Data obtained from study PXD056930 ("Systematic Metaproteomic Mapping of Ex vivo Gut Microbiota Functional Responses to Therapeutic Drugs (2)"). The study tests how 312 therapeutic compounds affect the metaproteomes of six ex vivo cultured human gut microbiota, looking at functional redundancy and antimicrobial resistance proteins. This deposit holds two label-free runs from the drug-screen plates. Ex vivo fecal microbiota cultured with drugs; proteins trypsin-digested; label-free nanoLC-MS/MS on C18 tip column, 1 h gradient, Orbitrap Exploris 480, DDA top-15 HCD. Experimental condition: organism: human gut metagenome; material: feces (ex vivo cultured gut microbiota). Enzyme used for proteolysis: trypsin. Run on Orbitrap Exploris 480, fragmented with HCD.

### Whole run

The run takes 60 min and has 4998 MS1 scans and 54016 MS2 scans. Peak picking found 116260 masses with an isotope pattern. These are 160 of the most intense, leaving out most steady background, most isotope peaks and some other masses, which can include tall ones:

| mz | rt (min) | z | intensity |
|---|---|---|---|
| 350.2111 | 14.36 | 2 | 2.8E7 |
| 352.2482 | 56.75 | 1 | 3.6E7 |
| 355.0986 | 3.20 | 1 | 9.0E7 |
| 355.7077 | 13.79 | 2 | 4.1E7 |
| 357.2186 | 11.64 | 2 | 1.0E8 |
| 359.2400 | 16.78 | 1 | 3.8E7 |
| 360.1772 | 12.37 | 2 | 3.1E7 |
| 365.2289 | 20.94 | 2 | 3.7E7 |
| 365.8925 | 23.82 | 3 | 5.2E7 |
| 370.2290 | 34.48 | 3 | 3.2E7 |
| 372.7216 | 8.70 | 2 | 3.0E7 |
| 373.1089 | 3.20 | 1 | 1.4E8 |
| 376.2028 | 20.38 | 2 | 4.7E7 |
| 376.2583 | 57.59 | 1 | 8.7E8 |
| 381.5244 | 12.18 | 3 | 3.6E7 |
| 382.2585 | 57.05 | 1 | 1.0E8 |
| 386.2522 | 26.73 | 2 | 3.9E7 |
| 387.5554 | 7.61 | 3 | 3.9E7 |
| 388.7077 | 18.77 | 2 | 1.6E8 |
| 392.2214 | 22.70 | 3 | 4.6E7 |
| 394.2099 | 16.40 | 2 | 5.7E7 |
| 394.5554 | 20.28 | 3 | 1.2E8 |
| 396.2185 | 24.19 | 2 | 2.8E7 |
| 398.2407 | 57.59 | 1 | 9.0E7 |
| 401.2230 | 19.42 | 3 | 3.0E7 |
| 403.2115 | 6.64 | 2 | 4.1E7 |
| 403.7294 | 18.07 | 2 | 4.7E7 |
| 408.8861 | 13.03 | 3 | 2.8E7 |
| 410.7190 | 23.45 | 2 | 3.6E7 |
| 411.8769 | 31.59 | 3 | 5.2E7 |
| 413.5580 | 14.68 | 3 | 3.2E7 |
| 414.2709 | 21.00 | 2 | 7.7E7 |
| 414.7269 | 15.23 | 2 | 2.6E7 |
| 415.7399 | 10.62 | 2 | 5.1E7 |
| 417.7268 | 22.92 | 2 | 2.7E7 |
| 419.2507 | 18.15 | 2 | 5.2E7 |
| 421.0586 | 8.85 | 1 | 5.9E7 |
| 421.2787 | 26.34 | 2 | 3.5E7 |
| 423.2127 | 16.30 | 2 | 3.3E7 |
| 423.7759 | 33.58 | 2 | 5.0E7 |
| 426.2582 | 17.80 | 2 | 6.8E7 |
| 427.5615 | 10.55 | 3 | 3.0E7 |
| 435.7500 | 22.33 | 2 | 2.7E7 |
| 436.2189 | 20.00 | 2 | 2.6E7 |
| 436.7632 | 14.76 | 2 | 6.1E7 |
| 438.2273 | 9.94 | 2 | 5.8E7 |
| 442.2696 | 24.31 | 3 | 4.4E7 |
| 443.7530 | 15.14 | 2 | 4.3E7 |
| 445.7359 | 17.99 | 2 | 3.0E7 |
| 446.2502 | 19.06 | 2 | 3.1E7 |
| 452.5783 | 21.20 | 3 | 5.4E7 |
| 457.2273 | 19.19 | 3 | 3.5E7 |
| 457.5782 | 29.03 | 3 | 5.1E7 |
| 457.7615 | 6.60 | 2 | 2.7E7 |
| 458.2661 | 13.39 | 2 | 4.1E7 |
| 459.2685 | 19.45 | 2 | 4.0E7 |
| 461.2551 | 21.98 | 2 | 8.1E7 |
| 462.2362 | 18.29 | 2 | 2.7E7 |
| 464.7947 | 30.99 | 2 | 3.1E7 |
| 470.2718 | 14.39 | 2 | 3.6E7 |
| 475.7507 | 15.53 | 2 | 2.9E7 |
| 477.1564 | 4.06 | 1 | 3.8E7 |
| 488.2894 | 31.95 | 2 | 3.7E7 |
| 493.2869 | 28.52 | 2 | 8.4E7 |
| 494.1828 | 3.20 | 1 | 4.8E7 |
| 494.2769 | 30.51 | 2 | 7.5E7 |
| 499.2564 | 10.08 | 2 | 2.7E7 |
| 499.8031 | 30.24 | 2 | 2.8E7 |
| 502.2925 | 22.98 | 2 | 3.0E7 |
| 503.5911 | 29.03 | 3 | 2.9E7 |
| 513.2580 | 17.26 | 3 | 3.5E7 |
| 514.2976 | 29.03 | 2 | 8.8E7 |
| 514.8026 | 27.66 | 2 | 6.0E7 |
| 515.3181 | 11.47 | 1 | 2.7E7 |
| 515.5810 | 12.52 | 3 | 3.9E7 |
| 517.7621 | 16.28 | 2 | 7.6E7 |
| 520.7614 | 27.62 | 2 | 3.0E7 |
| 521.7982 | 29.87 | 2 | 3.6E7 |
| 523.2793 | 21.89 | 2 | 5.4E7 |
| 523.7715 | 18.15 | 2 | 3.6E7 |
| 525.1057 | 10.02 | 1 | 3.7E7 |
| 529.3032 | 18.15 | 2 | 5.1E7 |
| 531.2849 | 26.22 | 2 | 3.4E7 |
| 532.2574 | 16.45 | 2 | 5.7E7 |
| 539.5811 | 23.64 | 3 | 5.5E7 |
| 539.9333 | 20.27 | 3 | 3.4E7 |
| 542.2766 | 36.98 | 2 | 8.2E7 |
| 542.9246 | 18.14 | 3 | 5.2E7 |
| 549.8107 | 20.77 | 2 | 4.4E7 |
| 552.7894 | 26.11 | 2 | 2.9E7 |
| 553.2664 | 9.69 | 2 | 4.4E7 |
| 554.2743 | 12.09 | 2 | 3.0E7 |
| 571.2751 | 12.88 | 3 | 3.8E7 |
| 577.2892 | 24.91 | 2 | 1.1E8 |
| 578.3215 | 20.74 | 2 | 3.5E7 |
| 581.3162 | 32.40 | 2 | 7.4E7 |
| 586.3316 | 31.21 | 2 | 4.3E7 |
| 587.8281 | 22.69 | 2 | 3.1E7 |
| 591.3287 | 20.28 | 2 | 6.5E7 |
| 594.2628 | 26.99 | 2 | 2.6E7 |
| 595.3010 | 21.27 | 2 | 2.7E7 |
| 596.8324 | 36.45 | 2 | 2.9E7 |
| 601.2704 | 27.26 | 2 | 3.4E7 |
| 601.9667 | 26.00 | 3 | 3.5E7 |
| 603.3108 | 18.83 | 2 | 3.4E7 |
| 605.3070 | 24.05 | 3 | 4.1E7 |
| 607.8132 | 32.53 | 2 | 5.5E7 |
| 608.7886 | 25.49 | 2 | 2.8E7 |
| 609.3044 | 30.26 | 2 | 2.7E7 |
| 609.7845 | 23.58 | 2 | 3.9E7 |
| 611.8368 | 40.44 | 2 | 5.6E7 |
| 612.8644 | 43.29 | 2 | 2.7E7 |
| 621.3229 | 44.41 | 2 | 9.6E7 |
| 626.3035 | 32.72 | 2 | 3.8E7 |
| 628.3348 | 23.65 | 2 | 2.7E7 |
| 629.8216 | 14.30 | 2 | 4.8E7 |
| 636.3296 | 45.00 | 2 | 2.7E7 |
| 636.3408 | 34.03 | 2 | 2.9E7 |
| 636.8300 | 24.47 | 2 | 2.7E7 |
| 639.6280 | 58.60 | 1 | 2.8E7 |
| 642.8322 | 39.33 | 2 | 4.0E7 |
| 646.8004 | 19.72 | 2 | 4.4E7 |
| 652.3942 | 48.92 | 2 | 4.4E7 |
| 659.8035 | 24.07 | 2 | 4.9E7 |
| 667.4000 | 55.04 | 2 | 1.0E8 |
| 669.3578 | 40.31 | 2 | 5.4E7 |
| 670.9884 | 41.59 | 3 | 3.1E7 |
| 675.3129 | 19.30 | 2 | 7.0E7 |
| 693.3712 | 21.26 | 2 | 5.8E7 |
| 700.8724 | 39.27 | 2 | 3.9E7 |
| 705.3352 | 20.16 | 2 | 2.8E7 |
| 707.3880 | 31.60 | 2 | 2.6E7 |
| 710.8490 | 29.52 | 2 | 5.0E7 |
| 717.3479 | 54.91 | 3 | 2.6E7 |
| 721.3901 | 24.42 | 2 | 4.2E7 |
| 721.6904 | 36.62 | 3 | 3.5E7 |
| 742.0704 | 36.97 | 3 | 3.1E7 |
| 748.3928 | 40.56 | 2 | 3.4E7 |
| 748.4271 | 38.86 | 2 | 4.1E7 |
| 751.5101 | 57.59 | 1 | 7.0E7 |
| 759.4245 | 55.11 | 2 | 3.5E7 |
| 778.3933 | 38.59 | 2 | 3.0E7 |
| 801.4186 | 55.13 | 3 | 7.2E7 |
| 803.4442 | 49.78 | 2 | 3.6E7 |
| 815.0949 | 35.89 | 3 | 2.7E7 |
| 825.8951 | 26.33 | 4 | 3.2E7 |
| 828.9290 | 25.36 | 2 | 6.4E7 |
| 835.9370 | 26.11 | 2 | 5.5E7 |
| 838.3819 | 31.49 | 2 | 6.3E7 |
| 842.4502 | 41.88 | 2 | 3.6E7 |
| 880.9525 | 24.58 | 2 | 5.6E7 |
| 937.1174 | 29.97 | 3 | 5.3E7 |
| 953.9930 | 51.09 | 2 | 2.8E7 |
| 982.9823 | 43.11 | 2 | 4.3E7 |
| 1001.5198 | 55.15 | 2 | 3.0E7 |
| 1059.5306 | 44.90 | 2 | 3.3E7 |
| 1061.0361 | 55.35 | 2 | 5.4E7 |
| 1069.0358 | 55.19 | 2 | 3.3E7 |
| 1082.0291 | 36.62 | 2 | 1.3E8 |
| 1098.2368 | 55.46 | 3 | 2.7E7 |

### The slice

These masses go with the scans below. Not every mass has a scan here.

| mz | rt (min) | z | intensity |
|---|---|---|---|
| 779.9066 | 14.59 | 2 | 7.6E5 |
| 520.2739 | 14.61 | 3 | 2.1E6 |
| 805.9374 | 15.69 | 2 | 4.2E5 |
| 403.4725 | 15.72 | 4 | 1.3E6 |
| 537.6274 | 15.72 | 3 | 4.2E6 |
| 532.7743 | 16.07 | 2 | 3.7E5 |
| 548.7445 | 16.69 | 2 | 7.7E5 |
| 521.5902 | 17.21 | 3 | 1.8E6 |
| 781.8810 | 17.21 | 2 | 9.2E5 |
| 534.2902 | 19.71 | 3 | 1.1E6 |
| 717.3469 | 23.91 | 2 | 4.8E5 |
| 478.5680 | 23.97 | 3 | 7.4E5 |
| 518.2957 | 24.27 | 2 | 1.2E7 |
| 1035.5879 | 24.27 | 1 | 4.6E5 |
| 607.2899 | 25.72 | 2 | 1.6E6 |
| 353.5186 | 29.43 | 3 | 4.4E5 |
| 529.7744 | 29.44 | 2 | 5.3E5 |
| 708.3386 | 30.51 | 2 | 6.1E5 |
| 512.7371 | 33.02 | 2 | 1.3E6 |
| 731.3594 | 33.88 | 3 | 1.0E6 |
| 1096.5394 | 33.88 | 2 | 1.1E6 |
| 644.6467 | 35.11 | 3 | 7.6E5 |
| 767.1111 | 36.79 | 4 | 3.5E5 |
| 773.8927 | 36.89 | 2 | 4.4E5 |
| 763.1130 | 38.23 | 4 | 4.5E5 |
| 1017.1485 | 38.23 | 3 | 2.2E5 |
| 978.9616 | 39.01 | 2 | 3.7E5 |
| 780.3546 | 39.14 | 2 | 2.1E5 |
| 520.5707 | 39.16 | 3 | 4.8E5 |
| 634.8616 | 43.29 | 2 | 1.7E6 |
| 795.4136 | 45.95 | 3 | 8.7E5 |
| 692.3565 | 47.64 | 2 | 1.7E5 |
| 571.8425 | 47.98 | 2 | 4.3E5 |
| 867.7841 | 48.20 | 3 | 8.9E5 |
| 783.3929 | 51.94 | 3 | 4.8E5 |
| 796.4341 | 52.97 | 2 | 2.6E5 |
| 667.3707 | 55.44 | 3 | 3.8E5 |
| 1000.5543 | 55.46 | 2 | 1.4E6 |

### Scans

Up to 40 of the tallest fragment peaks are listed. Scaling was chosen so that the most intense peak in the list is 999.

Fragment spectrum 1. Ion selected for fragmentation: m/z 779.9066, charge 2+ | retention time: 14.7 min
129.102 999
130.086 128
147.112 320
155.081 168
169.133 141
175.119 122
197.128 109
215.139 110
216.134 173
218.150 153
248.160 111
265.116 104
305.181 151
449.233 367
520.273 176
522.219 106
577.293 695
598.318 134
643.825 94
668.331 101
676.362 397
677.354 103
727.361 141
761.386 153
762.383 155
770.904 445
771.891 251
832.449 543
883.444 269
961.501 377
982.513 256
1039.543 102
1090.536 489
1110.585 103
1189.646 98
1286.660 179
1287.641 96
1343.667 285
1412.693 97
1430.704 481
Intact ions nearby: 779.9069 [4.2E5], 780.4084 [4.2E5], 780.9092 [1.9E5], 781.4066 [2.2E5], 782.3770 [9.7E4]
Putative peptide: KSGPVEEGVVGAGSGTK, 0.99
Annotation: 129.102 is y(1)-H2O | 130.086 is y(1)-NH3 | 147.112 is y(1) | 155.081 is int GP | 169.133 is int PV-CO | 197.128 is int PV | 216.134 is b(2) | 248.160 is y(2) | 305.181 is y(3) | 449.233 is y(5) | 520.273 is y(6) | 577.293 is y(7) | 598.318 is b(6) | 643.825 is y(14)²⁺ | 676.362 is y(8) | 727.361 is b(7) | 770.904 is prec-H2O²⁺ | 832.449 is y(10) | 883.444 is b(9) | 961.501 is y(11) | 982.513 is b(10) | 1039.543 is b(11) | 1090.536 is y(12) | 1110.585 is b(12) | 1286.660 is y(14) | 1343.667 is y(15) | 1412.693 is b(16) | 1430.704 is y(16)

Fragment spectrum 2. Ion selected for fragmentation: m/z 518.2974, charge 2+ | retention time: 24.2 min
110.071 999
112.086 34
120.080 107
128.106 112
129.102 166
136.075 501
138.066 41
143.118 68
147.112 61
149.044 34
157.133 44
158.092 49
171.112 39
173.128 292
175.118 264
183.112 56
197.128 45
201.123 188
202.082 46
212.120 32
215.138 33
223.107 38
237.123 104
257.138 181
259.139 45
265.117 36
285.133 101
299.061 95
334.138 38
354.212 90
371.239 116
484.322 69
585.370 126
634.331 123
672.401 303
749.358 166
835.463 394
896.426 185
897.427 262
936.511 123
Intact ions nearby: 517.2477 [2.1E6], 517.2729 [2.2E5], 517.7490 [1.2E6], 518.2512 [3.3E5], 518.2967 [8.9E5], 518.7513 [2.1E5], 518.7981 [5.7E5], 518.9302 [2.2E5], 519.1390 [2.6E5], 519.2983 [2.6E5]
Putative peptide: VTYSTLPVR, 0.99
Annotation: 112.086 is immonium R-NH3 | 136.075 is immonium Y | 158.092 is y(1)-NH3 | 173.128 is a(2) | 175.118 is y(1) | 183.112 is b(2)-H2O | 197.128 is int PV | 201.123 is b(2) | 215.138 is int TL | 237.123 is int TY-CO | 265.117 is int TY | 354.212 is y(3)-NH3 | 371.239 is y(3) | 484.322 is y(4) | 585.370 is y(5) | 672.401 is y(6) | 835.463 is y(7) | 936.511 is y(8)

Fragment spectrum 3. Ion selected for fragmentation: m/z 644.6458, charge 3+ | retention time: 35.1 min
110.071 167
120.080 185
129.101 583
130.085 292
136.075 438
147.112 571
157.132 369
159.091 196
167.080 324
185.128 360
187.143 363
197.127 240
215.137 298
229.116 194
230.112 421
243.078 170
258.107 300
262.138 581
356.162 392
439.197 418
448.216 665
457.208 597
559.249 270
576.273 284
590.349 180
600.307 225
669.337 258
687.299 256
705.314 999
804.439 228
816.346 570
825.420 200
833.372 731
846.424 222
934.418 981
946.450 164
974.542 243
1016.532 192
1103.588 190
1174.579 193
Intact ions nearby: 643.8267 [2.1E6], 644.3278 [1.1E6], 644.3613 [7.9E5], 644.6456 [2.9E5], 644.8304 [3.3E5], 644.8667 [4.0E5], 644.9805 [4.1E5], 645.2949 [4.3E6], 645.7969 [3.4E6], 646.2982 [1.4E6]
Putative peptide: RSGLDAYSADAGVSPYFR, 0.60; else something else, 0.40
Annotation: 120.080 is immonium F | 136.075 is immonium Y | 576.273 is y(11)-H2O²⁺ | 600.307 is b(6) | 669.337 is y(5) | 825.420 is y(7) | 833.372 is b(8)-NH3

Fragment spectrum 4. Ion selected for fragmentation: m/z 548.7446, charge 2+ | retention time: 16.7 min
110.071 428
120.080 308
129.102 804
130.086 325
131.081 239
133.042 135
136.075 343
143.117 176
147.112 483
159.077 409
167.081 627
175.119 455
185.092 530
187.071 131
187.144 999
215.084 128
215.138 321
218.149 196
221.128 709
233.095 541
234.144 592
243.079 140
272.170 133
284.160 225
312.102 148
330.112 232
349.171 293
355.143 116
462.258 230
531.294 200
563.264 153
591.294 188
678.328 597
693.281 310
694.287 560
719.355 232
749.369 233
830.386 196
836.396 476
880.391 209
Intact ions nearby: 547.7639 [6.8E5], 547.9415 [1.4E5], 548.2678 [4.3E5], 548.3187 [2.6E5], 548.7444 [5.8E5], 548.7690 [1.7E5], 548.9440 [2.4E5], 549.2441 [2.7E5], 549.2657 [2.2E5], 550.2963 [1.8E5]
Putative peptide: EMSASELDSK, 0.99
Annotation: 129.102 is y(1)-H2O | 130.086 is y(1)-NH3 | 147.112 is y(1) | 233.095 is a(2) | 234.144 is y(2) | 243.079 is b(2)-H2O | 330.112 is b(3)-H2O | 349.171 is y(3) | 462.258 is y(4) | 591.294 is y(5) | 678.328 is y(6) | 749.369 is y(7) | 836.396 is y(8)

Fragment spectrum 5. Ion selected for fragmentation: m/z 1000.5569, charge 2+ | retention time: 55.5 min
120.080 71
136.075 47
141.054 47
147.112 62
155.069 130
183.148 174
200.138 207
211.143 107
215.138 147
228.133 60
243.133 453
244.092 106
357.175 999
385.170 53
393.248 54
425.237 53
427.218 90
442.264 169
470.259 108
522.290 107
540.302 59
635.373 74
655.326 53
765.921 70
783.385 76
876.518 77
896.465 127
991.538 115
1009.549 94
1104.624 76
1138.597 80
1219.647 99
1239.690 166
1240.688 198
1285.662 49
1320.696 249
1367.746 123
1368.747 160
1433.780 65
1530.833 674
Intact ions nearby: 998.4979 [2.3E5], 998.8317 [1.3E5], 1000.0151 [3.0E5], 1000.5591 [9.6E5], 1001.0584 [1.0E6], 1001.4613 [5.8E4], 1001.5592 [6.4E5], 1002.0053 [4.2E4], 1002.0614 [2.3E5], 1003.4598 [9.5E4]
Putative peptide: LENLPITDIDQLIEFVK, 0.99
Annotation: 120.080 is immonium F | 147.112 is y(1) | 183.148 is int LP-CO | 200.138 is int NL-CO | 211.143 is int LP | 215.138 is a(2) | 228.133 is int NL | 243.133 is b(2) | 244.092 is int EN | 357.175 is b(3) | 393.248 is y(3) | 427.218 is int PITD | 442.264 is a(4) | 470.259 is b(4) | 522.290 is y(4) | 540.302 is int PITDI | 635.373 is y(5) | 655.326 is int PITDID | 765.921 is y(13)²⁺ | 876.518 is y(7) | 896.465 is b(8) | 991.538 is y(8) | 1009.549 is b(9) | 1104.624 is y(9) | 1219.647 is y(10) | 1320.696 is y(11) | 1433.780 is y(12) | 1530.833 is y(13)

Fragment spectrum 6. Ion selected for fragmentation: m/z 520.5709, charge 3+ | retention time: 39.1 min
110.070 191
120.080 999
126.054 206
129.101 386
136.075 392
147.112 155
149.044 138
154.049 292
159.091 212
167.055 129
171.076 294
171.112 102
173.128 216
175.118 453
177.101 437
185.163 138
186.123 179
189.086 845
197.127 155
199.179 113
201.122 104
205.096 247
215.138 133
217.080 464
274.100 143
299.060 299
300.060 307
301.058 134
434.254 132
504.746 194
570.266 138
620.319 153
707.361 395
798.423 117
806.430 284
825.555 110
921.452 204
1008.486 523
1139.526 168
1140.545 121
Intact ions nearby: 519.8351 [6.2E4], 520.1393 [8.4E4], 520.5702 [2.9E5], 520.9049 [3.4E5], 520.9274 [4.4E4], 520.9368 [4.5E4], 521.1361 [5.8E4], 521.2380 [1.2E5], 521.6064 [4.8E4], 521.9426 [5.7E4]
Putative peptide: SEGFMSDVSWMKR, 0.99
Annotation: 120.080 is immonium F | 159.091 is immonium W | 175.118 is y(1) | 177.101 is int GF-CO | 189.086 is a(2) | 205.096 is int GF | 217.080 is b(2) | 274.100 is b(3) | 434.254 is y(3) | 504.746 is y(8)²⁺ | 570.266 is y(9)²⁺ | 707.361 is y(5) | 806.430 is y(6) | 921.452 is y(7) | 1008.486 is y(8) | 1139.526 is y(9)

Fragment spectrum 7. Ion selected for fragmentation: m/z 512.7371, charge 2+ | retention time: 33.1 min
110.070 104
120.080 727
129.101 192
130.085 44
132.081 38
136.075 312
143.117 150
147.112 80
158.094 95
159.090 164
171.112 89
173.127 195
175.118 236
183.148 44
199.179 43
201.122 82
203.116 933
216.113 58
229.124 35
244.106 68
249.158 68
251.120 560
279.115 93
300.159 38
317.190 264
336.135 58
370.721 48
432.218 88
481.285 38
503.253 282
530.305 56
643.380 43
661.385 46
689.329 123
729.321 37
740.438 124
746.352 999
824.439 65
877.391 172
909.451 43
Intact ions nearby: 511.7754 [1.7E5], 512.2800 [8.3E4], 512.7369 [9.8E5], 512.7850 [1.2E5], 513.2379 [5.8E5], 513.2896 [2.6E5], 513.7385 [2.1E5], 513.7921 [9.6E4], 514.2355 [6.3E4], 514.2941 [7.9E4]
Putative peptide: FMGWADAAR, 0.99
Annotation: 120.080 is immonium F | 158.094 is y(1)-NH3 | 159.090 is immonium W | 175.118 is y(1) | 216.113 is int GW-CO | 244.106 is int GW | 251.120 is a(2) | 279.115 is b(2) | 317.190 is y(3) | 336.135 is b(3) | 432.218 is y(4) | 503.253 is y(5) | 689.329 is y(6) | 729.321 is y(7)-NH3 | 746.352 is y(7) | 877.391 is y(8)

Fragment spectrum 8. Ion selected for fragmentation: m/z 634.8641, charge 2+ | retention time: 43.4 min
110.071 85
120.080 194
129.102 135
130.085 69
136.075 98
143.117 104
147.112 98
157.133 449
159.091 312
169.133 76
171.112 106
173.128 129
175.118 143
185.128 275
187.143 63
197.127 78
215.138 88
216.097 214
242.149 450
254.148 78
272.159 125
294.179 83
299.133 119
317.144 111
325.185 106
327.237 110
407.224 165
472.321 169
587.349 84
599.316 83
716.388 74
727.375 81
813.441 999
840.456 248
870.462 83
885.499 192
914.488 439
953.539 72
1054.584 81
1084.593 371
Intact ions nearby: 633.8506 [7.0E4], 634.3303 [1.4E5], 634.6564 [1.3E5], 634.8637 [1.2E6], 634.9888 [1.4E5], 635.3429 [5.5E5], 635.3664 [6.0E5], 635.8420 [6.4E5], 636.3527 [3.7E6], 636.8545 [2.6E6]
Putative peptide: ALGLTPEDILAR, 0.99
Annotation: 143.117 is int LG-CO | 157.133 is a(2) | 171.112 is int LG | 175.118 is y(1) | 185.128 is b(2) | 187.143 is int LT-CO | 197.127 is int LT-H2O | 215.138 is int LT | 242.149 is b(3) | 254.148 is int GLT-H2O | 272.159 is int GLT | 407.224 is y(7)²⁺ | 472.321 is y(4) | 587.349 is y(5) | 716.388 is y(6) | 813.441 is y(7) | 914.488 is y(8) | 1084.593 is y(10)
Likely co-fragmented peptide: TNTILQSAFFK (2+), giving 147.112 is y(1) | 216.097 is b(2) | 294.179 is y(2) | 317.144 is b(3) | 599.316 is y(5) | 727.375 is y(6) | 840.456 is y(7) | 953.539 is y(8) | 1054.584 is y(9)

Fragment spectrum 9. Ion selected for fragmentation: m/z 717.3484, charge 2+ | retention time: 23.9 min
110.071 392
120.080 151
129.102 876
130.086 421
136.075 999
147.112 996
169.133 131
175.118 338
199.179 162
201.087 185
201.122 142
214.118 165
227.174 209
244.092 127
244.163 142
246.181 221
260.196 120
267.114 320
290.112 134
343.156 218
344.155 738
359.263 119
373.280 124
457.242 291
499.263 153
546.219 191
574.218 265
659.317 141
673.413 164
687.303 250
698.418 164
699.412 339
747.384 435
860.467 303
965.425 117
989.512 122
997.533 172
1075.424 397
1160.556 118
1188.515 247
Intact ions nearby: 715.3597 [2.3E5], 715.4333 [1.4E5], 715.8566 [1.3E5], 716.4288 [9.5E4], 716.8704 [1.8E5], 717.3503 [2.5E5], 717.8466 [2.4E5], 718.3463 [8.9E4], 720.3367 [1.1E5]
Putative peptide: GSYEHISEGDLVK, 0.99
Annotation: 110.071 is immonium H | 129.102 is y(1)-H2O | 130.086 is y(1)-NH3 | 136.075 is immonium Y | 147.112 is y(1) | 201.122 is int IS | 246.181 is y(2) | 290.112 is b(3)-H2O | 344.155 is b(6)²⁺ | 359.263 is y(3) | 499.263 is y(9)²⁺ | 574.218 is b(5) | 687.303 is b(6) | 747.384 is y(7) | 860.467 is y(8) | 997.533 is y(9) | 1075.424 is b(10) | 1188.515 is b(11)

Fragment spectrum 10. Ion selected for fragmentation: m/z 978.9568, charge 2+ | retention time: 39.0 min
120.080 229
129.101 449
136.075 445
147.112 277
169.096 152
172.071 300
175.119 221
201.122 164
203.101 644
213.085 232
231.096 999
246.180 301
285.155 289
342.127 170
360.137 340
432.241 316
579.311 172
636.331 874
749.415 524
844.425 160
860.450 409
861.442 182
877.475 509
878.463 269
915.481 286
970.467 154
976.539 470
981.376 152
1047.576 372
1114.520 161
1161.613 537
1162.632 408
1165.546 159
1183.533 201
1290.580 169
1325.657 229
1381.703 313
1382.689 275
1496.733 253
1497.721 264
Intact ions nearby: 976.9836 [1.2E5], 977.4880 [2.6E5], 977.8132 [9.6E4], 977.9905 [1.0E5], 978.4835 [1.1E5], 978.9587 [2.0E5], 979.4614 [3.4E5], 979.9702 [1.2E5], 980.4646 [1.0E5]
Putative peptide: TEETDGYNAVQLGFGEVK, 0.90
Annotation: 120.080 is immonium F | 129.101 is y(1)-H2O | 136.075 is immonium Y | 147.112 is y(1) | 203.101 is a(2) | 213.085 is b(2)-H2O | 231.096 is b(2) | 246.180 is y(2) | 285.155 is int NAV | 342.127 is b(3)-H2O | 360.137 is b(3) | 432.241 is y(4) | 579.311 is y(5) | 636.331 is y(6) | 749.415 is y(7) | 860.450 is y(8)-NH3 | 877.475 is y(8) | 976.539 is y(9) | 981.376 is b(9) | 1047.576 is y(10) | 1161.613 is y(11) | 1381.703 is y(13) | 1496.733 is y(14)

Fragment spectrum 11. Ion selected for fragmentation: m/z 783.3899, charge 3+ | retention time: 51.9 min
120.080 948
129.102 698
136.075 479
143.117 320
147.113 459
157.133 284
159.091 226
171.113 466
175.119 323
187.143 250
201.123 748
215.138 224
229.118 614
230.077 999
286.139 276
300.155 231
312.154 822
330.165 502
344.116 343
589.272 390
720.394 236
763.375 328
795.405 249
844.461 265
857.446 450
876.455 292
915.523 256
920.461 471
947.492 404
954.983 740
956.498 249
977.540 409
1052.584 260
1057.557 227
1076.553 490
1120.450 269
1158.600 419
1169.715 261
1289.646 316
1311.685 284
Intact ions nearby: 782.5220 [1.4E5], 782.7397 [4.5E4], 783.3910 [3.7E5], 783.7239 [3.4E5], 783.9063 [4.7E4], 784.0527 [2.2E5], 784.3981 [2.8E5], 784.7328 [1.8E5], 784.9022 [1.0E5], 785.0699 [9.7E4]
Putative peptide: NDNFGIVEGLMTTVHATTATQK, 0.90
Annotation: 120.080 is immonium F | 129.102 is y(1)-H2O | 147.113 is y(1) | 230.077 is b(2) | 286.139 is int VEG | 300.155 is int EGL | 344.116 is b(3) | 720.394 is y(7) | 857.446 is y(8) | 956.498 is y(9) | 1057.557 is y(10) | 1158.600 is y(11) | 1289.646 is y(12)

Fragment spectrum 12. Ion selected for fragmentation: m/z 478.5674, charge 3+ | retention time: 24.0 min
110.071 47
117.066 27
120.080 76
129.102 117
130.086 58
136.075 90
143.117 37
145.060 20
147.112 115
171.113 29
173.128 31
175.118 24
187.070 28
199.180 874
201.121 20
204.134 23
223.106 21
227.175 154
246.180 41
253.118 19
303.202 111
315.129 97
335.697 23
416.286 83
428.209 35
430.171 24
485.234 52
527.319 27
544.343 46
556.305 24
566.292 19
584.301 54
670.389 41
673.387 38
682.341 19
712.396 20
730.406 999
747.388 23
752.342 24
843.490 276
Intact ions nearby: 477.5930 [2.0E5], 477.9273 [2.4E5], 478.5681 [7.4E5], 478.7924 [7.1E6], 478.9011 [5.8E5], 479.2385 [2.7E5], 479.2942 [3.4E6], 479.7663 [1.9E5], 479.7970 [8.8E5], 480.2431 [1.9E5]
Same neutral mass as scan 9, in a different charge state and at about the same time. Recurring here: scan 9's y(1), y(2) and y(7).
Putative peptide: GSYEHISEGDLVK, 0.75; else something else, 0.25
Annotation: 110.071 is immonium H | 117.066 is a(2) | 129.102 is y(1)-H2O | 130.086 is y(1)-NH3 | 136.075 is immonium Y | 145.060 is b(2) | 147.112 is y(1) | 246.180 is y(2) | 747.388 is y(7)

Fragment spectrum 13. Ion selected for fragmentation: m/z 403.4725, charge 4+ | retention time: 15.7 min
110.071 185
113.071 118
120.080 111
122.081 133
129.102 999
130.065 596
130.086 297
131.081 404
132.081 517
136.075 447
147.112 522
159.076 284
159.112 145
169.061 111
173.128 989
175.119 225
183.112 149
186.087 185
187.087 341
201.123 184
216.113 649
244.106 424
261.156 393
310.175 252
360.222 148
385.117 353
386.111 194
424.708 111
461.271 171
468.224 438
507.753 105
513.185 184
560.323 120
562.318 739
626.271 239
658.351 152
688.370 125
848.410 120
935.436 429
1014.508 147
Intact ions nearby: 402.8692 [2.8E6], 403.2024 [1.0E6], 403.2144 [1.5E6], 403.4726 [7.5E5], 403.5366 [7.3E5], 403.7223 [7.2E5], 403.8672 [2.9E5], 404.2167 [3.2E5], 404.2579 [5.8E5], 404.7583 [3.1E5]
Putative peptide: GQVLAKPGTLTC(+57.02)HTK, 0.60; else something else, 0.40
Annotation: 110.071 is immonium H | 129.102 is y(1)-H2O | 130.086 is y(1)-NH3 | 147.112 is y(1) | 169.061 is b(2)-NH3 | 186.087 is b(2) | 507.753 is y(9)²⁺ | 1014.508 is y(9)

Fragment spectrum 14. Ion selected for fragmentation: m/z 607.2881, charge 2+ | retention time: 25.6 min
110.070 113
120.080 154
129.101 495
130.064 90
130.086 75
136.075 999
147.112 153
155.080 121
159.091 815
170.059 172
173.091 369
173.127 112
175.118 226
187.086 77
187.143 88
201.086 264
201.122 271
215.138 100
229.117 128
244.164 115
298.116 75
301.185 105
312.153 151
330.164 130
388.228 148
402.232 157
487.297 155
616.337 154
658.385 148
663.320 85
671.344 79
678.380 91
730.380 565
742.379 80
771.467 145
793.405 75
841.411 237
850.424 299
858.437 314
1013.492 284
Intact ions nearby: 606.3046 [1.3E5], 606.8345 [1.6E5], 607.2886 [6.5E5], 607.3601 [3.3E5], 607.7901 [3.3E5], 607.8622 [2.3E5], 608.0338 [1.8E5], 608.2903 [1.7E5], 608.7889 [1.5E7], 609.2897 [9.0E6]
Putative peptide: AEYGDYITGPK, 0.99
Annotation: 129.101 is y(1)-H2O | 130.086 is y(1)-NH3 | 136.075 is immonium Y | 147.112 is y(1) | 173.091 is a(2) | 201.086 is b(2) | 244.164 is y(2) | 301.185 is y(3) | 402.232 is y(4) | 678.380 is y(6) | 793.405 is y(7) | 850.424 is y(8) | 1013.492 is y(9)

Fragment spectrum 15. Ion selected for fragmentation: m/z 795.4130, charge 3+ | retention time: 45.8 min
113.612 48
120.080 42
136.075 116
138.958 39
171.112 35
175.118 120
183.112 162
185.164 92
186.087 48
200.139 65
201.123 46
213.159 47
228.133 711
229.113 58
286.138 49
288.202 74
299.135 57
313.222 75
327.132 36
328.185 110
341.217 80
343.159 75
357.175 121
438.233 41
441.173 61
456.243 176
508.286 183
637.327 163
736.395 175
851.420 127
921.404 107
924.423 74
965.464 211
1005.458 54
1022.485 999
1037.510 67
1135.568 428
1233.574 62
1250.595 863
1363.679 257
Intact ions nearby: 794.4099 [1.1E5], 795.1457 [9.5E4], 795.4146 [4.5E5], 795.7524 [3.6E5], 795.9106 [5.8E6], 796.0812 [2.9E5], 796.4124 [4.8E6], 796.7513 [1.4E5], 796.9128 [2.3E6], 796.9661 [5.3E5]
Putative peptide: ANLVEGVRPDSIVIPMQC(+57.02)VMR, 0.60; else something else, 0.40
Annotation: 175.118 is y(1) | 186.087 is b(2) | 851.420 is y(14)²⁺ | 921.404 is y(7)
Likely co-fragmented peptide: GAVIDLGNDVEGYLR (2+), giving 228.133 is b(3) | 288.202 is y(2) | 341.217 is b(4) | 456.243 is b(5) | 508.286 is y(4) | 637.327 is y(5) | 736.395 is y(6) | 965.464 is y(8) | 1022.485 is y(9) | 1135.568 is y(10) | 1250.595 is y(11) | 1363.679 is y(12)

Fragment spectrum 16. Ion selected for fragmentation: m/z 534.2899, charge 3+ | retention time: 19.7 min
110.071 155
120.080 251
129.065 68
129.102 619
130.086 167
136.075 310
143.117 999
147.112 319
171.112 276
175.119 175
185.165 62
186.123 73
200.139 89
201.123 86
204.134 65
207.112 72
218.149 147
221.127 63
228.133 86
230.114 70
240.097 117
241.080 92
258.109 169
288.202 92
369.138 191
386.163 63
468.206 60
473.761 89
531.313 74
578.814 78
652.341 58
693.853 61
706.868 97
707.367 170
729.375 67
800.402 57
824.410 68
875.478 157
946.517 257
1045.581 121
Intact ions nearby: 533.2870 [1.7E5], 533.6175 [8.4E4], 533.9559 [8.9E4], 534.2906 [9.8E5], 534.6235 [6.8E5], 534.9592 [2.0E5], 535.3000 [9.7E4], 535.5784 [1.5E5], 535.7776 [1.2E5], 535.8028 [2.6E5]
Putative peptide: AVQEQVASEKAELAK, 0.99
Annotation: 129.102 is y(1)-H2O | 130.086 is y(1)-NH3 | 143.117 is a(2) | 147.112 is y(1) | 171.112 is b(2) | 200.139 is y(2)-H2O | 201.123 is y(2)-NH3 | 218.149 is y(2) | 228.133 is int VQ | 230.114 is int QE-CO | 240.097 is int QE-H2O | 258.109 is int QE | 386.163 is int QEQ | 473.761 is y(9)²⁺ | 531.313 is y(5) | 578.814 is y(11)-NH3²⁺ | 706.868 is y(13)-H2O²⁺ | 707.367 is y(13)-NH3²⁺ | 875.478 is y(8) | 946.517 is y(9) | 1045.581 is y(10)

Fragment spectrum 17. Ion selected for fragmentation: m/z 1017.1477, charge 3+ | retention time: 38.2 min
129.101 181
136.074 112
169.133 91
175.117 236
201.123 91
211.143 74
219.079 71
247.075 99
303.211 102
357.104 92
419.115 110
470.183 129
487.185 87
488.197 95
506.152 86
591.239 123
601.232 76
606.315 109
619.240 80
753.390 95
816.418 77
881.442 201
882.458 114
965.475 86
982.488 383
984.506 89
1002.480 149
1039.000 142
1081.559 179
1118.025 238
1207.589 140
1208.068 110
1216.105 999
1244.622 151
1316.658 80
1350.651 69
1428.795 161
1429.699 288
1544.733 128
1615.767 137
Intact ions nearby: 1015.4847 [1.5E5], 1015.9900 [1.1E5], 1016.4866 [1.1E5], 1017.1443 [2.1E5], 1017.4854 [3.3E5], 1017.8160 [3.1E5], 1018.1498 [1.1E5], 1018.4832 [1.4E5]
Putative peptide: MDGDSLPVSAFADKADGQYVTGASAYEKR, 0.99
Annotation: 136.074 is immonium Y | 175.117 is y(1) | 201.123 is int SL | 211.143 is int LP | 219.079 is a(2) | 247.075 is b(2) | 303.211 is y(2) | 419.115 is b(4) | 506.152 is b(5) | 591.239 is a(6) | 601.232 is b(6)-H2O | 619.240 is b(6) | 753.390 is y(6) | 881.442 is y(8) | 965.475 is y(18)²⁺ | 982.488 is y(9) | 1039.000 is y(19)²⁺ | 1081.559 is y(10) | 1118.025 is y(21)²⁺ | 1207.589 is y(23)-NH3²⁺ | 1216.105 is y(23)²⁺ | 1244.622 is y(11) | 1429.699 is y(13) | 1544.733 is y(14) | 1615.767 is y(15)

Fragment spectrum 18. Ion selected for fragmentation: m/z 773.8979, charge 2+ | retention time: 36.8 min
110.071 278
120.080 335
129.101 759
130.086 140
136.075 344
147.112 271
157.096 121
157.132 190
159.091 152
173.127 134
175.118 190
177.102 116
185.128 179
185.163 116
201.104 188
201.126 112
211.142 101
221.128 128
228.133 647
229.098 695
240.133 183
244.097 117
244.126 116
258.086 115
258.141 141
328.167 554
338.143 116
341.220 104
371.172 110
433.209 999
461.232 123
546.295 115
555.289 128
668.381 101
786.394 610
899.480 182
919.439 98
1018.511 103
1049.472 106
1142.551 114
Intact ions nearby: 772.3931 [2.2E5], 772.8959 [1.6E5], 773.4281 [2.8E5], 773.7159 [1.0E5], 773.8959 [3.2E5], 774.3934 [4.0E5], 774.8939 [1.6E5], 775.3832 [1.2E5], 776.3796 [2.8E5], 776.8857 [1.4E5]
Putative peptide: GVSFQELPIDGN(+0.98)AAK, 0.65; else something else, 0.35
Annotation: 120.080 is immonium F | 129.101 is a(2) | 130.086 is y(1)-NH3 | 147.112 is y(1) | 157.096 is b(2) | 244.126 is b(3) | 461.232 is y(5) | 786.394 is y(8) | 899.480 is y(9)

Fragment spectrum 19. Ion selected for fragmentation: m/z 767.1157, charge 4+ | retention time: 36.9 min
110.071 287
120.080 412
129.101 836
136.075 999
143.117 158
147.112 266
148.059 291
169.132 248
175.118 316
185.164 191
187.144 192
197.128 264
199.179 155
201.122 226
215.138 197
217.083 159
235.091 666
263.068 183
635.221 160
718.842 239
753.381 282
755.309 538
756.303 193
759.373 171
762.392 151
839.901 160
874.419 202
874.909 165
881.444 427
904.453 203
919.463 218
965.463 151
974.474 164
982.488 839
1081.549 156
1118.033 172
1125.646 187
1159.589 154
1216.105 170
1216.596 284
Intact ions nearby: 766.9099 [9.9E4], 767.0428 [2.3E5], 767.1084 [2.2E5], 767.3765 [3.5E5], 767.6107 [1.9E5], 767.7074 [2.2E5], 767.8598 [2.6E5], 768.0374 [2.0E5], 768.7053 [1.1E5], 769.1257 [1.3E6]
Relative to scan 17, the neutral mass is about 16.01 Da heavier. Shared peaks include scan 17's y(1), y(6), y(8), y(9), y(10), y(18)²⁺ and y(21)²⁺.
Putative peptide: M(+15.99)DGDSLPVSAFADKADGQYVTGASAYEKR, 0.90
Annotation: 120.080 is immonium F | 136.075 is immonium Y | 175.118 is y(1) | 263.068 is b(2) | 753.381 is y(6) | 881.444 is y(8) | 965.463 is y(18)²⁺ | 982.488 is y(9) | 1081.549 is y(10) | 1118.033 is y(21)²⁺

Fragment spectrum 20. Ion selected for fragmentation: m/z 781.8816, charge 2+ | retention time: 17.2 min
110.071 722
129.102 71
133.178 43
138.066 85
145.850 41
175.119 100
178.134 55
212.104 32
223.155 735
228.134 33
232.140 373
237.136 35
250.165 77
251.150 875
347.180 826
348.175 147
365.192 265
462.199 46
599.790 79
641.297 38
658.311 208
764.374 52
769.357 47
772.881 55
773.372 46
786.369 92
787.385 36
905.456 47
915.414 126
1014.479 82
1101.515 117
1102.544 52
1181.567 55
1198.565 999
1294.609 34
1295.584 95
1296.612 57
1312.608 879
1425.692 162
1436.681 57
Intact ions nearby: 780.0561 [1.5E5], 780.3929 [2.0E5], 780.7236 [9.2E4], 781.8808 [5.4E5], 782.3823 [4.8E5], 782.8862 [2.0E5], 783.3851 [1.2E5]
Putative peptide: HLNPSVEQPVDDGR, 0.99
Annotation: 110.071 is immonium H | 175.119 is y(1) | 212.104 is int NP | 223.155 is a(2) | 228.134 is int LN | 232.140 is y(2) | 251.150 is b(2) | 347.180 is b(3)-H2O | 365.192 is b(3) | 599.790 is y(11)²⁺ | 658.311 is y(6) | 772.881 is prec-H2O²⁺ | 773.372 is prec-NH3²⁺ | 786.369 is y(7) | 915.414 is y(8) | 1014.479 is y(9) | 1101.515 is y(10) | 1198.565 is y(11) | 1294.609 is y(12)-H2O | 1295.584 is y(12)-NH3 | 1312.608 is y(12) | 1425.692 is y(13)

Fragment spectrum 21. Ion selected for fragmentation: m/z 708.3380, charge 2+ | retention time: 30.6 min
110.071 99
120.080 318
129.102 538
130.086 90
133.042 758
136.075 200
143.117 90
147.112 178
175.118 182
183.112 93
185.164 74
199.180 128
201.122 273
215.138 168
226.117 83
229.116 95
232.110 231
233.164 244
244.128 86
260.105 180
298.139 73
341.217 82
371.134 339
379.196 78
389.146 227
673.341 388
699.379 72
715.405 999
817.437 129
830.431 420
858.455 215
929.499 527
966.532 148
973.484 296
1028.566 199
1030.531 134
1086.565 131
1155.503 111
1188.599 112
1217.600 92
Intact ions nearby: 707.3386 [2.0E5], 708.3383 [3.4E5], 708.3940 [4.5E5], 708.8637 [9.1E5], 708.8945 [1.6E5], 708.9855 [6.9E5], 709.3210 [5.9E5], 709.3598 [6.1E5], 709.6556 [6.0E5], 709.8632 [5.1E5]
Putative peptide: FISGESTVFDDAK, 0.60; else something else, 0.40
Annotation: 120.080 is immonium F | 129.102 is y(1)-H2O | 130.086 is y(1)-NH3 | 147.112 is y(1) | 201.122 is y(2)-NH3 | 233.164 is a(2) | 1155.503 is y(11)

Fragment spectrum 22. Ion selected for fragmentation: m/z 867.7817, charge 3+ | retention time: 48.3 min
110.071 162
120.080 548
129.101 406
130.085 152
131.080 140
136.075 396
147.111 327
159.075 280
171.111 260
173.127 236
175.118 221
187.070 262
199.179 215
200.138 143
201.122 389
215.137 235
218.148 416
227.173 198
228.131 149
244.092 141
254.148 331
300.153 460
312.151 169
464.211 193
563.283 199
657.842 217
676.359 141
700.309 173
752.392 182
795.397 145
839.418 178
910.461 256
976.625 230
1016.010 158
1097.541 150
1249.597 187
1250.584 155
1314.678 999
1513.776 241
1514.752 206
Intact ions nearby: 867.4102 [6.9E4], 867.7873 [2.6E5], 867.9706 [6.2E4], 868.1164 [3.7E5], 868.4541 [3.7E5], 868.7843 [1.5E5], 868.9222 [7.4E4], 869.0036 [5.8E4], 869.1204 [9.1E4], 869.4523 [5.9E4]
Putative peptide: ASLGELTDTTVAQPGHIAYIVMDAK, 0.90
Annotation: 110.071 is immonium H | 129.101 is y(1)-H2O | 130.085 is y(1)-NH3 | 131.080 is a(2) | 136.075 is immonium Y | 147.111 is y(1) | 159.075 is b(2) | 171.111 is int LG | 187.070 is int GE | 200.138 is y(2)-H2O | 201.122 is y(2)-NH3 | 215.137 is int LT | 218.148 is y(2) | 254.148 is b(3)-H2O | 300.153 is int LGE | 464.211 is y(4) | 563.283 is y(5) | 657.842 is y(12)²⁺ | 676.359 is y(6) | 839.418 is y(7) | 910.461 is y(8) | 1016.010 is y(19)²⁺ | 1314.678 is y(12) | 1513.776 is y(14)

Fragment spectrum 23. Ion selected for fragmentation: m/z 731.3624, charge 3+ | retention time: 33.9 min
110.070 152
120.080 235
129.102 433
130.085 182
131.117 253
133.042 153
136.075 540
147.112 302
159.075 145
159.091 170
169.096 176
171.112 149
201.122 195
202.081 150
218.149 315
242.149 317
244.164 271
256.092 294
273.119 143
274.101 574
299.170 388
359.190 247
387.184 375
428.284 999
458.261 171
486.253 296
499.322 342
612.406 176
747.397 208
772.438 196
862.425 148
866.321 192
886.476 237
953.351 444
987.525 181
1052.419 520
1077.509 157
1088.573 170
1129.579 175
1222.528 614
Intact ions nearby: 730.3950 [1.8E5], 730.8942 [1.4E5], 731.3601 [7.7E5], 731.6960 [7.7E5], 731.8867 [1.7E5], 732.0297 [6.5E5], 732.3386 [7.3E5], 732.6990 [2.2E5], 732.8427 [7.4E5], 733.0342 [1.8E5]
Putative peptide: ASDLVVSNASC(+57.02)TTNC(+57.02)LAPLAK, 0.99
Annotation: 129.102 is y(1)-H2O | 130.085 is y(1)-NH3 | 133.042 is immonium C(cam) | 147.112 is y(1) | 159.075 is b(2) | 169.096 is int AP | 201.122 is y(2)-NH3 | 202.081 is int SN | 218.149 is y(2) | 256.092 is b(3)-H2O | 273.119 is int SNA | 274.101 is b(3) | 359.190 is a(4) | 387.184 is b(4) | 428.284 is y(4) | 458.261 is a(5) | 486.253 is b(5) | 499.322 is y(5) | 612.406 is y(6) | 772.438 is y(7) | 886.476 is y(8) | 987.525 is y(9) | 1088.573 is y(10)

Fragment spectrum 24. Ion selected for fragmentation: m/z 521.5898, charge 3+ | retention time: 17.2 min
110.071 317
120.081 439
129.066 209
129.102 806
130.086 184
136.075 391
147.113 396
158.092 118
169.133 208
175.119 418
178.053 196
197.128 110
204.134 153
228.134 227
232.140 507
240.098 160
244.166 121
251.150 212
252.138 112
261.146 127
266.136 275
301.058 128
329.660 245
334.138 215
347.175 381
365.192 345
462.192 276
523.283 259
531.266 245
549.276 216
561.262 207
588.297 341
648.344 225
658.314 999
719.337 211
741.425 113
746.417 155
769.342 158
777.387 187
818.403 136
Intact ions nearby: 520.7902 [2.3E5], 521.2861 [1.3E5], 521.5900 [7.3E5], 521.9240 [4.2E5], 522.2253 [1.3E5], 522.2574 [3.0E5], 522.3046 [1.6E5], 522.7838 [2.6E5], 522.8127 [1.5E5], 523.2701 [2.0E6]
Same neutral mass as scan 20, at another charge and at about the same time. The peaks in common include scan 20's b(2), b(3), y(1), y(2) and y(6).
Putative peptide: HLNPSVEQPVDDGR, 0.99
Annotation: 110.071 is immonium H | 158.092 is y(1)-NH3 | 169.133 is int PV-CO | 175.119 is y(1) | 197.128 is int PV | 228.134 is int LN | 232.140 is y(2) | 251.150 is b(2) | 266.136 is b(5)-H2O²⁺ | 329.660 is y(6)²⁺ | 365.192 is b(3) | 462.192 is y(4) | 531.266 is b(5)-H2O | 549.276 is b(5) | 561.262 is y(5) | 648.344 is b(6) | 658.314 is y(6) | 769.342 is y(7)-NH3 | 777.387 is b(7)

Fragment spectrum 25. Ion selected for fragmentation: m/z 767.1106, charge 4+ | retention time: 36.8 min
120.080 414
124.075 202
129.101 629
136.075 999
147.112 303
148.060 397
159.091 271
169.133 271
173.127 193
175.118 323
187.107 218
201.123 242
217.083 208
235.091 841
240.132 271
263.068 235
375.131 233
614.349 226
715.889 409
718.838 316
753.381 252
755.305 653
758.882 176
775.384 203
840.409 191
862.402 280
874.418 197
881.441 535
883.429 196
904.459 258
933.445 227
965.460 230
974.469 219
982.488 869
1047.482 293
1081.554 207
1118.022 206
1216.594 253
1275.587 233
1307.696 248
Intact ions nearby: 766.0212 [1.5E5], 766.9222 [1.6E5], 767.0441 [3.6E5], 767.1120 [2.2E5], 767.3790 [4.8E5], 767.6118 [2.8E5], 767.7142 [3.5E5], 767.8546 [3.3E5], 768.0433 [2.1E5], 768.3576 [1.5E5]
The same precursor as scan 19 and at about the same time. The peaks in common include that scan's b(2), y(1), y(6), y(8), y(9), y(10), y(18)²⁺ and y(21)²⁺.
Putative peptide: M(+15.99)DGDSLPVSAFADKADGQYVTGASAYEKR, 0.90
Annotation: 120.080 is immonium F | 136.075 is immonium Y | 175.118 is y(1) | 263.068 is b(2) | 753.381 is y(6) | 881.441 is y(8) | 965.460 is y(18)²⁺ | 982.488 is y(9) | 1081.554 is y(10) | 1118.022 is y(21)²⁺

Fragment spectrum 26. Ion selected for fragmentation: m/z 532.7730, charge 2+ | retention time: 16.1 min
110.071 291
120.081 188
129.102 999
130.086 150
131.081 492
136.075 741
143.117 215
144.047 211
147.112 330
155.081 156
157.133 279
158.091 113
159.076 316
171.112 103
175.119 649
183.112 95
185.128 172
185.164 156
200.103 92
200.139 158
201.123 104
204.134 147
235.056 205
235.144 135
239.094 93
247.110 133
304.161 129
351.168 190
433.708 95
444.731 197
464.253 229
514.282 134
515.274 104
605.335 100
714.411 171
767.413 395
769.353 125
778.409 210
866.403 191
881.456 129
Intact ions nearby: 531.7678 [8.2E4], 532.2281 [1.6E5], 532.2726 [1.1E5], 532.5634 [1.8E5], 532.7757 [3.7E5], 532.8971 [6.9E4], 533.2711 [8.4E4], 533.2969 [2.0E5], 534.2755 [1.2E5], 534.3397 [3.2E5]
Putative peptide: SAQGSGILM(+15.99)GK, 0.99
Annotation: 129.102 is y(1)-H2O | 130.086 is y(1)-NH3 | 131.081 is a(2) | 147.112 is y(1) | 159.076 is b(2) | 204.134 is y(2) | 351.168 is y(3) | 444.731 is y(9)-H2O²⁺ | 464.253 is y(4) | 714.411 is y(8)-CH4SO | 778.409 is y(8)

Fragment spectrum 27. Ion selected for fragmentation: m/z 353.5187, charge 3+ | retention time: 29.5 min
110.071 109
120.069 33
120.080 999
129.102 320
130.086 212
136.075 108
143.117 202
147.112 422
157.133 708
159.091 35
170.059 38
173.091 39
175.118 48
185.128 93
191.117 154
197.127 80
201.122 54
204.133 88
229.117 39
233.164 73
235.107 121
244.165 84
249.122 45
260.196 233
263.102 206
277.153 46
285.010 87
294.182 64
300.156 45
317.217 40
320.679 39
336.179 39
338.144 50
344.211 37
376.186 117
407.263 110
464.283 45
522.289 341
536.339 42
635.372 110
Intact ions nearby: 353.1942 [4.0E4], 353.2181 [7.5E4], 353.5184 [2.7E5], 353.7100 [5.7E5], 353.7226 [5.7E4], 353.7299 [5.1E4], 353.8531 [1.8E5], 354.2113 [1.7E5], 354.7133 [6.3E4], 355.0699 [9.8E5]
Putative peptide: AFAEHWLGK, 0.95
Annotation: 110.071 is immonium H | 120.080 is immonium F | 129.102 is y(1)-H2O | 130.086 is y(1)-NH3 | 147.112 is y(1) | 159.091 is immonium W | 191.117 is a(2) | 204.133 is y(2) | 317.217 is y(3) | 320.679 is y(5)²⁺ | 338.144 is int AEH

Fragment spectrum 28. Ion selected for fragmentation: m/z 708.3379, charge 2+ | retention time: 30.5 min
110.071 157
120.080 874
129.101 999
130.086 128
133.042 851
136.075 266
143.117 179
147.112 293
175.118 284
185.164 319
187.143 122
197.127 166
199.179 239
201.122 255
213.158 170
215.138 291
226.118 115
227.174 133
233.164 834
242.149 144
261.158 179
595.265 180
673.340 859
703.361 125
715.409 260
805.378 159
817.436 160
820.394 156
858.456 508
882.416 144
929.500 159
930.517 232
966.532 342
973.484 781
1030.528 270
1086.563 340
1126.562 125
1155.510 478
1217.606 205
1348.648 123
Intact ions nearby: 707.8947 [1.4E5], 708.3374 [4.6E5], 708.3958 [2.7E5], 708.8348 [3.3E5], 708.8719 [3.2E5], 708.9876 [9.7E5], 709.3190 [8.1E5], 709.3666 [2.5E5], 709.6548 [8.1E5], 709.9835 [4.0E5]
Putative peptide: FISGESTVFDDAK, 0.90
Annotation: 120.080 is immonium F | 129.101 is y(1)-H2O | 130.086 is y(1)-NH3 | 147.112 is y(1) | 201.122 is y(2)-NH3 | 233.164 is a(2) | 261.158 is b(2) | 595.265 is y(5) | 882.416 is y(8) | 1155.510 is y(11)

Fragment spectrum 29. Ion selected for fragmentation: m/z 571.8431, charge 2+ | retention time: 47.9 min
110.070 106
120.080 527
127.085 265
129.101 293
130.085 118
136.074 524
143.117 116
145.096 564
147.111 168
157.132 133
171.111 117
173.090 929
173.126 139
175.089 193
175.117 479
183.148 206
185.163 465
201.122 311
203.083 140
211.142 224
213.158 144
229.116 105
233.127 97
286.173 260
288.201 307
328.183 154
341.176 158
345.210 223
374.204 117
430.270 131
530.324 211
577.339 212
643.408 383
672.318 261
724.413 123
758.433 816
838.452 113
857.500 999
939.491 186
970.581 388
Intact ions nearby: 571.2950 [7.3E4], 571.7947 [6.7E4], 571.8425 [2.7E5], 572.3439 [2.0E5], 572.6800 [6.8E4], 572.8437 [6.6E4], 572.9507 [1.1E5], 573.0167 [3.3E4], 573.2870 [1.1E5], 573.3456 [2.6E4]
Putative peptide: TAIVDLIELR, 0.99
Annotation: 145.096 is a(2) | 173.090 is b(2) | 175.117 is y(1) | 185.163 is int IV-CO | 201.122 is int DL-CO | 213.158 is int IV | 229.116 is int DL | 286.173 is b(3) | 288.201 is y(2) | 328.183 is int IVD | 530.324 is y(4) | 643.408 is y(5) | 758.433 is y(6) | 857.500 is y(7) | 970.581 is y(8)

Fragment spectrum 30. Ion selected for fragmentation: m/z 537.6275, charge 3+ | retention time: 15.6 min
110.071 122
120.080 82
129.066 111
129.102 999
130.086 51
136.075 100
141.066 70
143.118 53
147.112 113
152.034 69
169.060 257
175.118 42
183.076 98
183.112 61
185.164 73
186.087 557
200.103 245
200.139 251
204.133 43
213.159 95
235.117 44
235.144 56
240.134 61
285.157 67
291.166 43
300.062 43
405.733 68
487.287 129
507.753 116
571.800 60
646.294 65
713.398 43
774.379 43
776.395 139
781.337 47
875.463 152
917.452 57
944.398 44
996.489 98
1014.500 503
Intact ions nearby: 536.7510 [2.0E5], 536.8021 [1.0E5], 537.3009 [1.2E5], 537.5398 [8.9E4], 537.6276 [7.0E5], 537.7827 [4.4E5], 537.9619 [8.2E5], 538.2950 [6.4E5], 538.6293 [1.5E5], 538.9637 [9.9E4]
Putative peptide: GQVLAKPGTLTC(+57.02)HTK, 0.99
Annotation: 110.071 is immonium H | 129.102 is y(1)-H2O | 130.086 is y(1)-NH3 | 147.112 is y(1) | 169.060 is b(2)-NH3 | 186.087 is b(2) | 285.157 is b(3) | 507.753 is y(9)²⁺ | 571.800 is y(10)²⁺ | 646.294 is y(5) | 713.398 is y(13)²⁺ | 917.452 is y(8) | 996.489 is y(9)-H2O | 1014.500 is y(9)

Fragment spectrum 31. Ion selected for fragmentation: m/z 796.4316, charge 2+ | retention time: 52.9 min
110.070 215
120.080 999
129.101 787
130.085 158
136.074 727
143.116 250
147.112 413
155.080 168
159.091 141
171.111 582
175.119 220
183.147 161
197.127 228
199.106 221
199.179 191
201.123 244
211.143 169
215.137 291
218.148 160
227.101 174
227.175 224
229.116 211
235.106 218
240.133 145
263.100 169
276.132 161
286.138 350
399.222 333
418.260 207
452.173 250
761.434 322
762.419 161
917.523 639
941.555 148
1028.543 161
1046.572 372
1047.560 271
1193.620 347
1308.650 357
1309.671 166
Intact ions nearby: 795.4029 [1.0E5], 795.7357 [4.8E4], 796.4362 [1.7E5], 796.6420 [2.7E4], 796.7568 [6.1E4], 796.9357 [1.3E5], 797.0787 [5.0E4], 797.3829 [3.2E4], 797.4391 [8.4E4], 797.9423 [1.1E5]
Putative peptide: LGLDFEGVTLESLAK, 0.99
Annotation: 120.080 is immonium F | 129.101 is y(1)-H2O | 130.085 is y(1)-NH3 | 143.116 is a(2) | 147.112 is y(1) | 171.111 is b(2) | 197.127 is int TL-H2O | 201.123 is y(2)-NH3 | 215.137 is int TL | 218.148 is y(2) | 229.116 is int LD | 235.106 is int DF-CO | 263.100 is int DF | 286.138 is int GLD | 399.222 is b(4) | 418.260 is y(4) | 761.434 is y(7) | 917.523 is y(9) | 1028.543 is y(10)-H2O | 1046.572 is y(10) | 1193.620 is y(11) | 1308.650 is y(12)

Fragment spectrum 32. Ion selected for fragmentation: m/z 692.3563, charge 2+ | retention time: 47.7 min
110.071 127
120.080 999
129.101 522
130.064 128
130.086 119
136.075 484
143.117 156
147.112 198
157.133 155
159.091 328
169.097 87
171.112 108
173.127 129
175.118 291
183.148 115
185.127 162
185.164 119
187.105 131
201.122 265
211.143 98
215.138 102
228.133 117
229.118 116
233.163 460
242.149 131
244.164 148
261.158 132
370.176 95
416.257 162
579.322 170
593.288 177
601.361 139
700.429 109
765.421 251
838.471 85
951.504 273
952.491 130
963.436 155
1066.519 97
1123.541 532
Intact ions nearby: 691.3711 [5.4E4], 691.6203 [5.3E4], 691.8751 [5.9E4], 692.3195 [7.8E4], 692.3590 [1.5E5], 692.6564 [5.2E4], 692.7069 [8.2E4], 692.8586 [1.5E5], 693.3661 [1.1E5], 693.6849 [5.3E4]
Putative peptide: FLGDWSVYGIAR, 0.99
Annotation: 120.080 is immonium F | 136.075 is immonium Y | 143.117 is int LG-CO | 157.133 is int IA-CO | 159.091 is immonium W | 169.097 is int SV-H2O | 171.112 is int LG | 175.118 is y(1) | 185.127 is int IA | 187.105 is int SV | 233.163 is a(2) | 242.149 is int GIA | 261.158 is b(2) | 416.257 is y(4) | 579.322 is y(5) | 765.421 is y(7) | 951.504 is y(8) | 1066.519 is y(9) | 1123.541 is y(10)

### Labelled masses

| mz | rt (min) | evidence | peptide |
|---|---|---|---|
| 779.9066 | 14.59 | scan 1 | KSGPVEEGVVGAGSGTK |
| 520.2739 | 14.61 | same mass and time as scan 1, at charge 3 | KSGPVEEGVVGAGSGTK |
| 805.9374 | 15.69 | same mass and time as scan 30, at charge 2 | GQVLAKPGTLTC(+57.02)HTK |
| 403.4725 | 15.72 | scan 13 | GQVLAKPGTLTC(+57.02)HTK (uncertain) |
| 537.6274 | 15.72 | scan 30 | GQVLAKPGTLTC(+57.02)HTK |
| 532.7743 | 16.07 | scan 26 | SAQGSGILM(+15.99)GK |
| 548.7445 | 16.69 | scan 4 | EMSASELDSK |
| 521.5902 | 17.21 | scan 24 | HLNPSVEQPVDDGR |
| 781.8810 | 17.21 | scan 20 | HLNPSVEQPVDDGR |
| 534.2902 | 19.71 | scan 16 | AVQEQVASEKAELAK |
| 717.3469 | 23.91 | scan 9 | GSYEHISEGDLVK |
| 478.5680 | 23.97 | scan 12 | GSYEHISEGDLVK (uncertain) |
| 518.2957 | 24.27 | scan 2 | VTYSTLPVR |
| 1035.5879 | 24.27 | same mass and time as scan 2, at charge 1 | VTYSTLPVR |
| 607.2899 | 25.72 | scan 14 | AEYGDYITGPK |
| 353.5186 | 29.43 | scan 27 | AFAEHWLGK |
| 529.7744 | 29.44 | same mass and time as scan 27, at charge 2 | AFAEHWLGK |
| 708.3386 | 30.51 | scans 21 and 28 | FISGESTVFDDAK |
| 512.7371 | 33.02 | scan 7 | FMGWADAAR |
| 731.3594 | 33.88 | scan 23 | ASDLVVSNASC(+57.02)TTNC(+57.02)LAPLAK |
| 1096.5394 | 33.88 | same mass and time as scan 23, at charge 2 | ASDLVVSNASC(+57.02)TTNC(+57.02)LAPLAK |
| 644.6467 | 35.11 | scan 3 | RSGLDAYSADAGVSPYFR (uncertain) |
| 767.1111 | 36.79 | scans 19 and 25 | M(+15.99)DGDSLPVSAFADKADGQYVTGASAYEKR |
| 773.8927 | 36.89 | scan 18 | GVSFQELPIDGN(+0.98)AAK (uncertain) |
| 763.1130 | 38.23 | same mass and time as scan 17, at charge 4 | MDGDSLPVSAFADKADGQYVTGASAYEKR |
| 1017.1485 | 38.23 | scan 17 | MDGDSLPVSAFADKADGQYVTGASAYEKR |
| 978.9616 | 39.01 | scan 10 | TEETDGYNAVQLGFGEVK |
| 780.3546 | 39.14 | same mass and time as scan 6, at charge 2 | SEGFMSDVSWMKR |
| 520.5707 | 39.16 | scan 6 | SEGFMSDVSWMKR |
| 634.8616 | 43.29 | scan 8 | ALGLTPEDILAR |
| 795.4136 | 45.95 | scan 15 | ANLVEGVRPDSIVIPMQC(+57.02)VMR (uncertain) |
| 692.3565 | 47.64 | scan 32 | FLGDWSVYGIAR |
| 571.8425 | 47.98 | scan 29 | TAIVDLIELR |
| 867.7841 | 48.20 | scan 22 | ASLGELTDTTVAQPGHIAYIVMDAK |
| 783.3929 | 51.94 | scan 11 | NDNFGIVEGLMTTVHATTATQK |
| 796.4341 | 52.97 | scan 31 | LGLDFEGVTLESLAK |
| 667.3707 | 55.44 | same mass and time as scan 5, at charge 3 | LENLPITDIDQLIEFVK |
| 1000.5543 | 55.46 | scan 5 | LENLPITDIDQLIEFVK |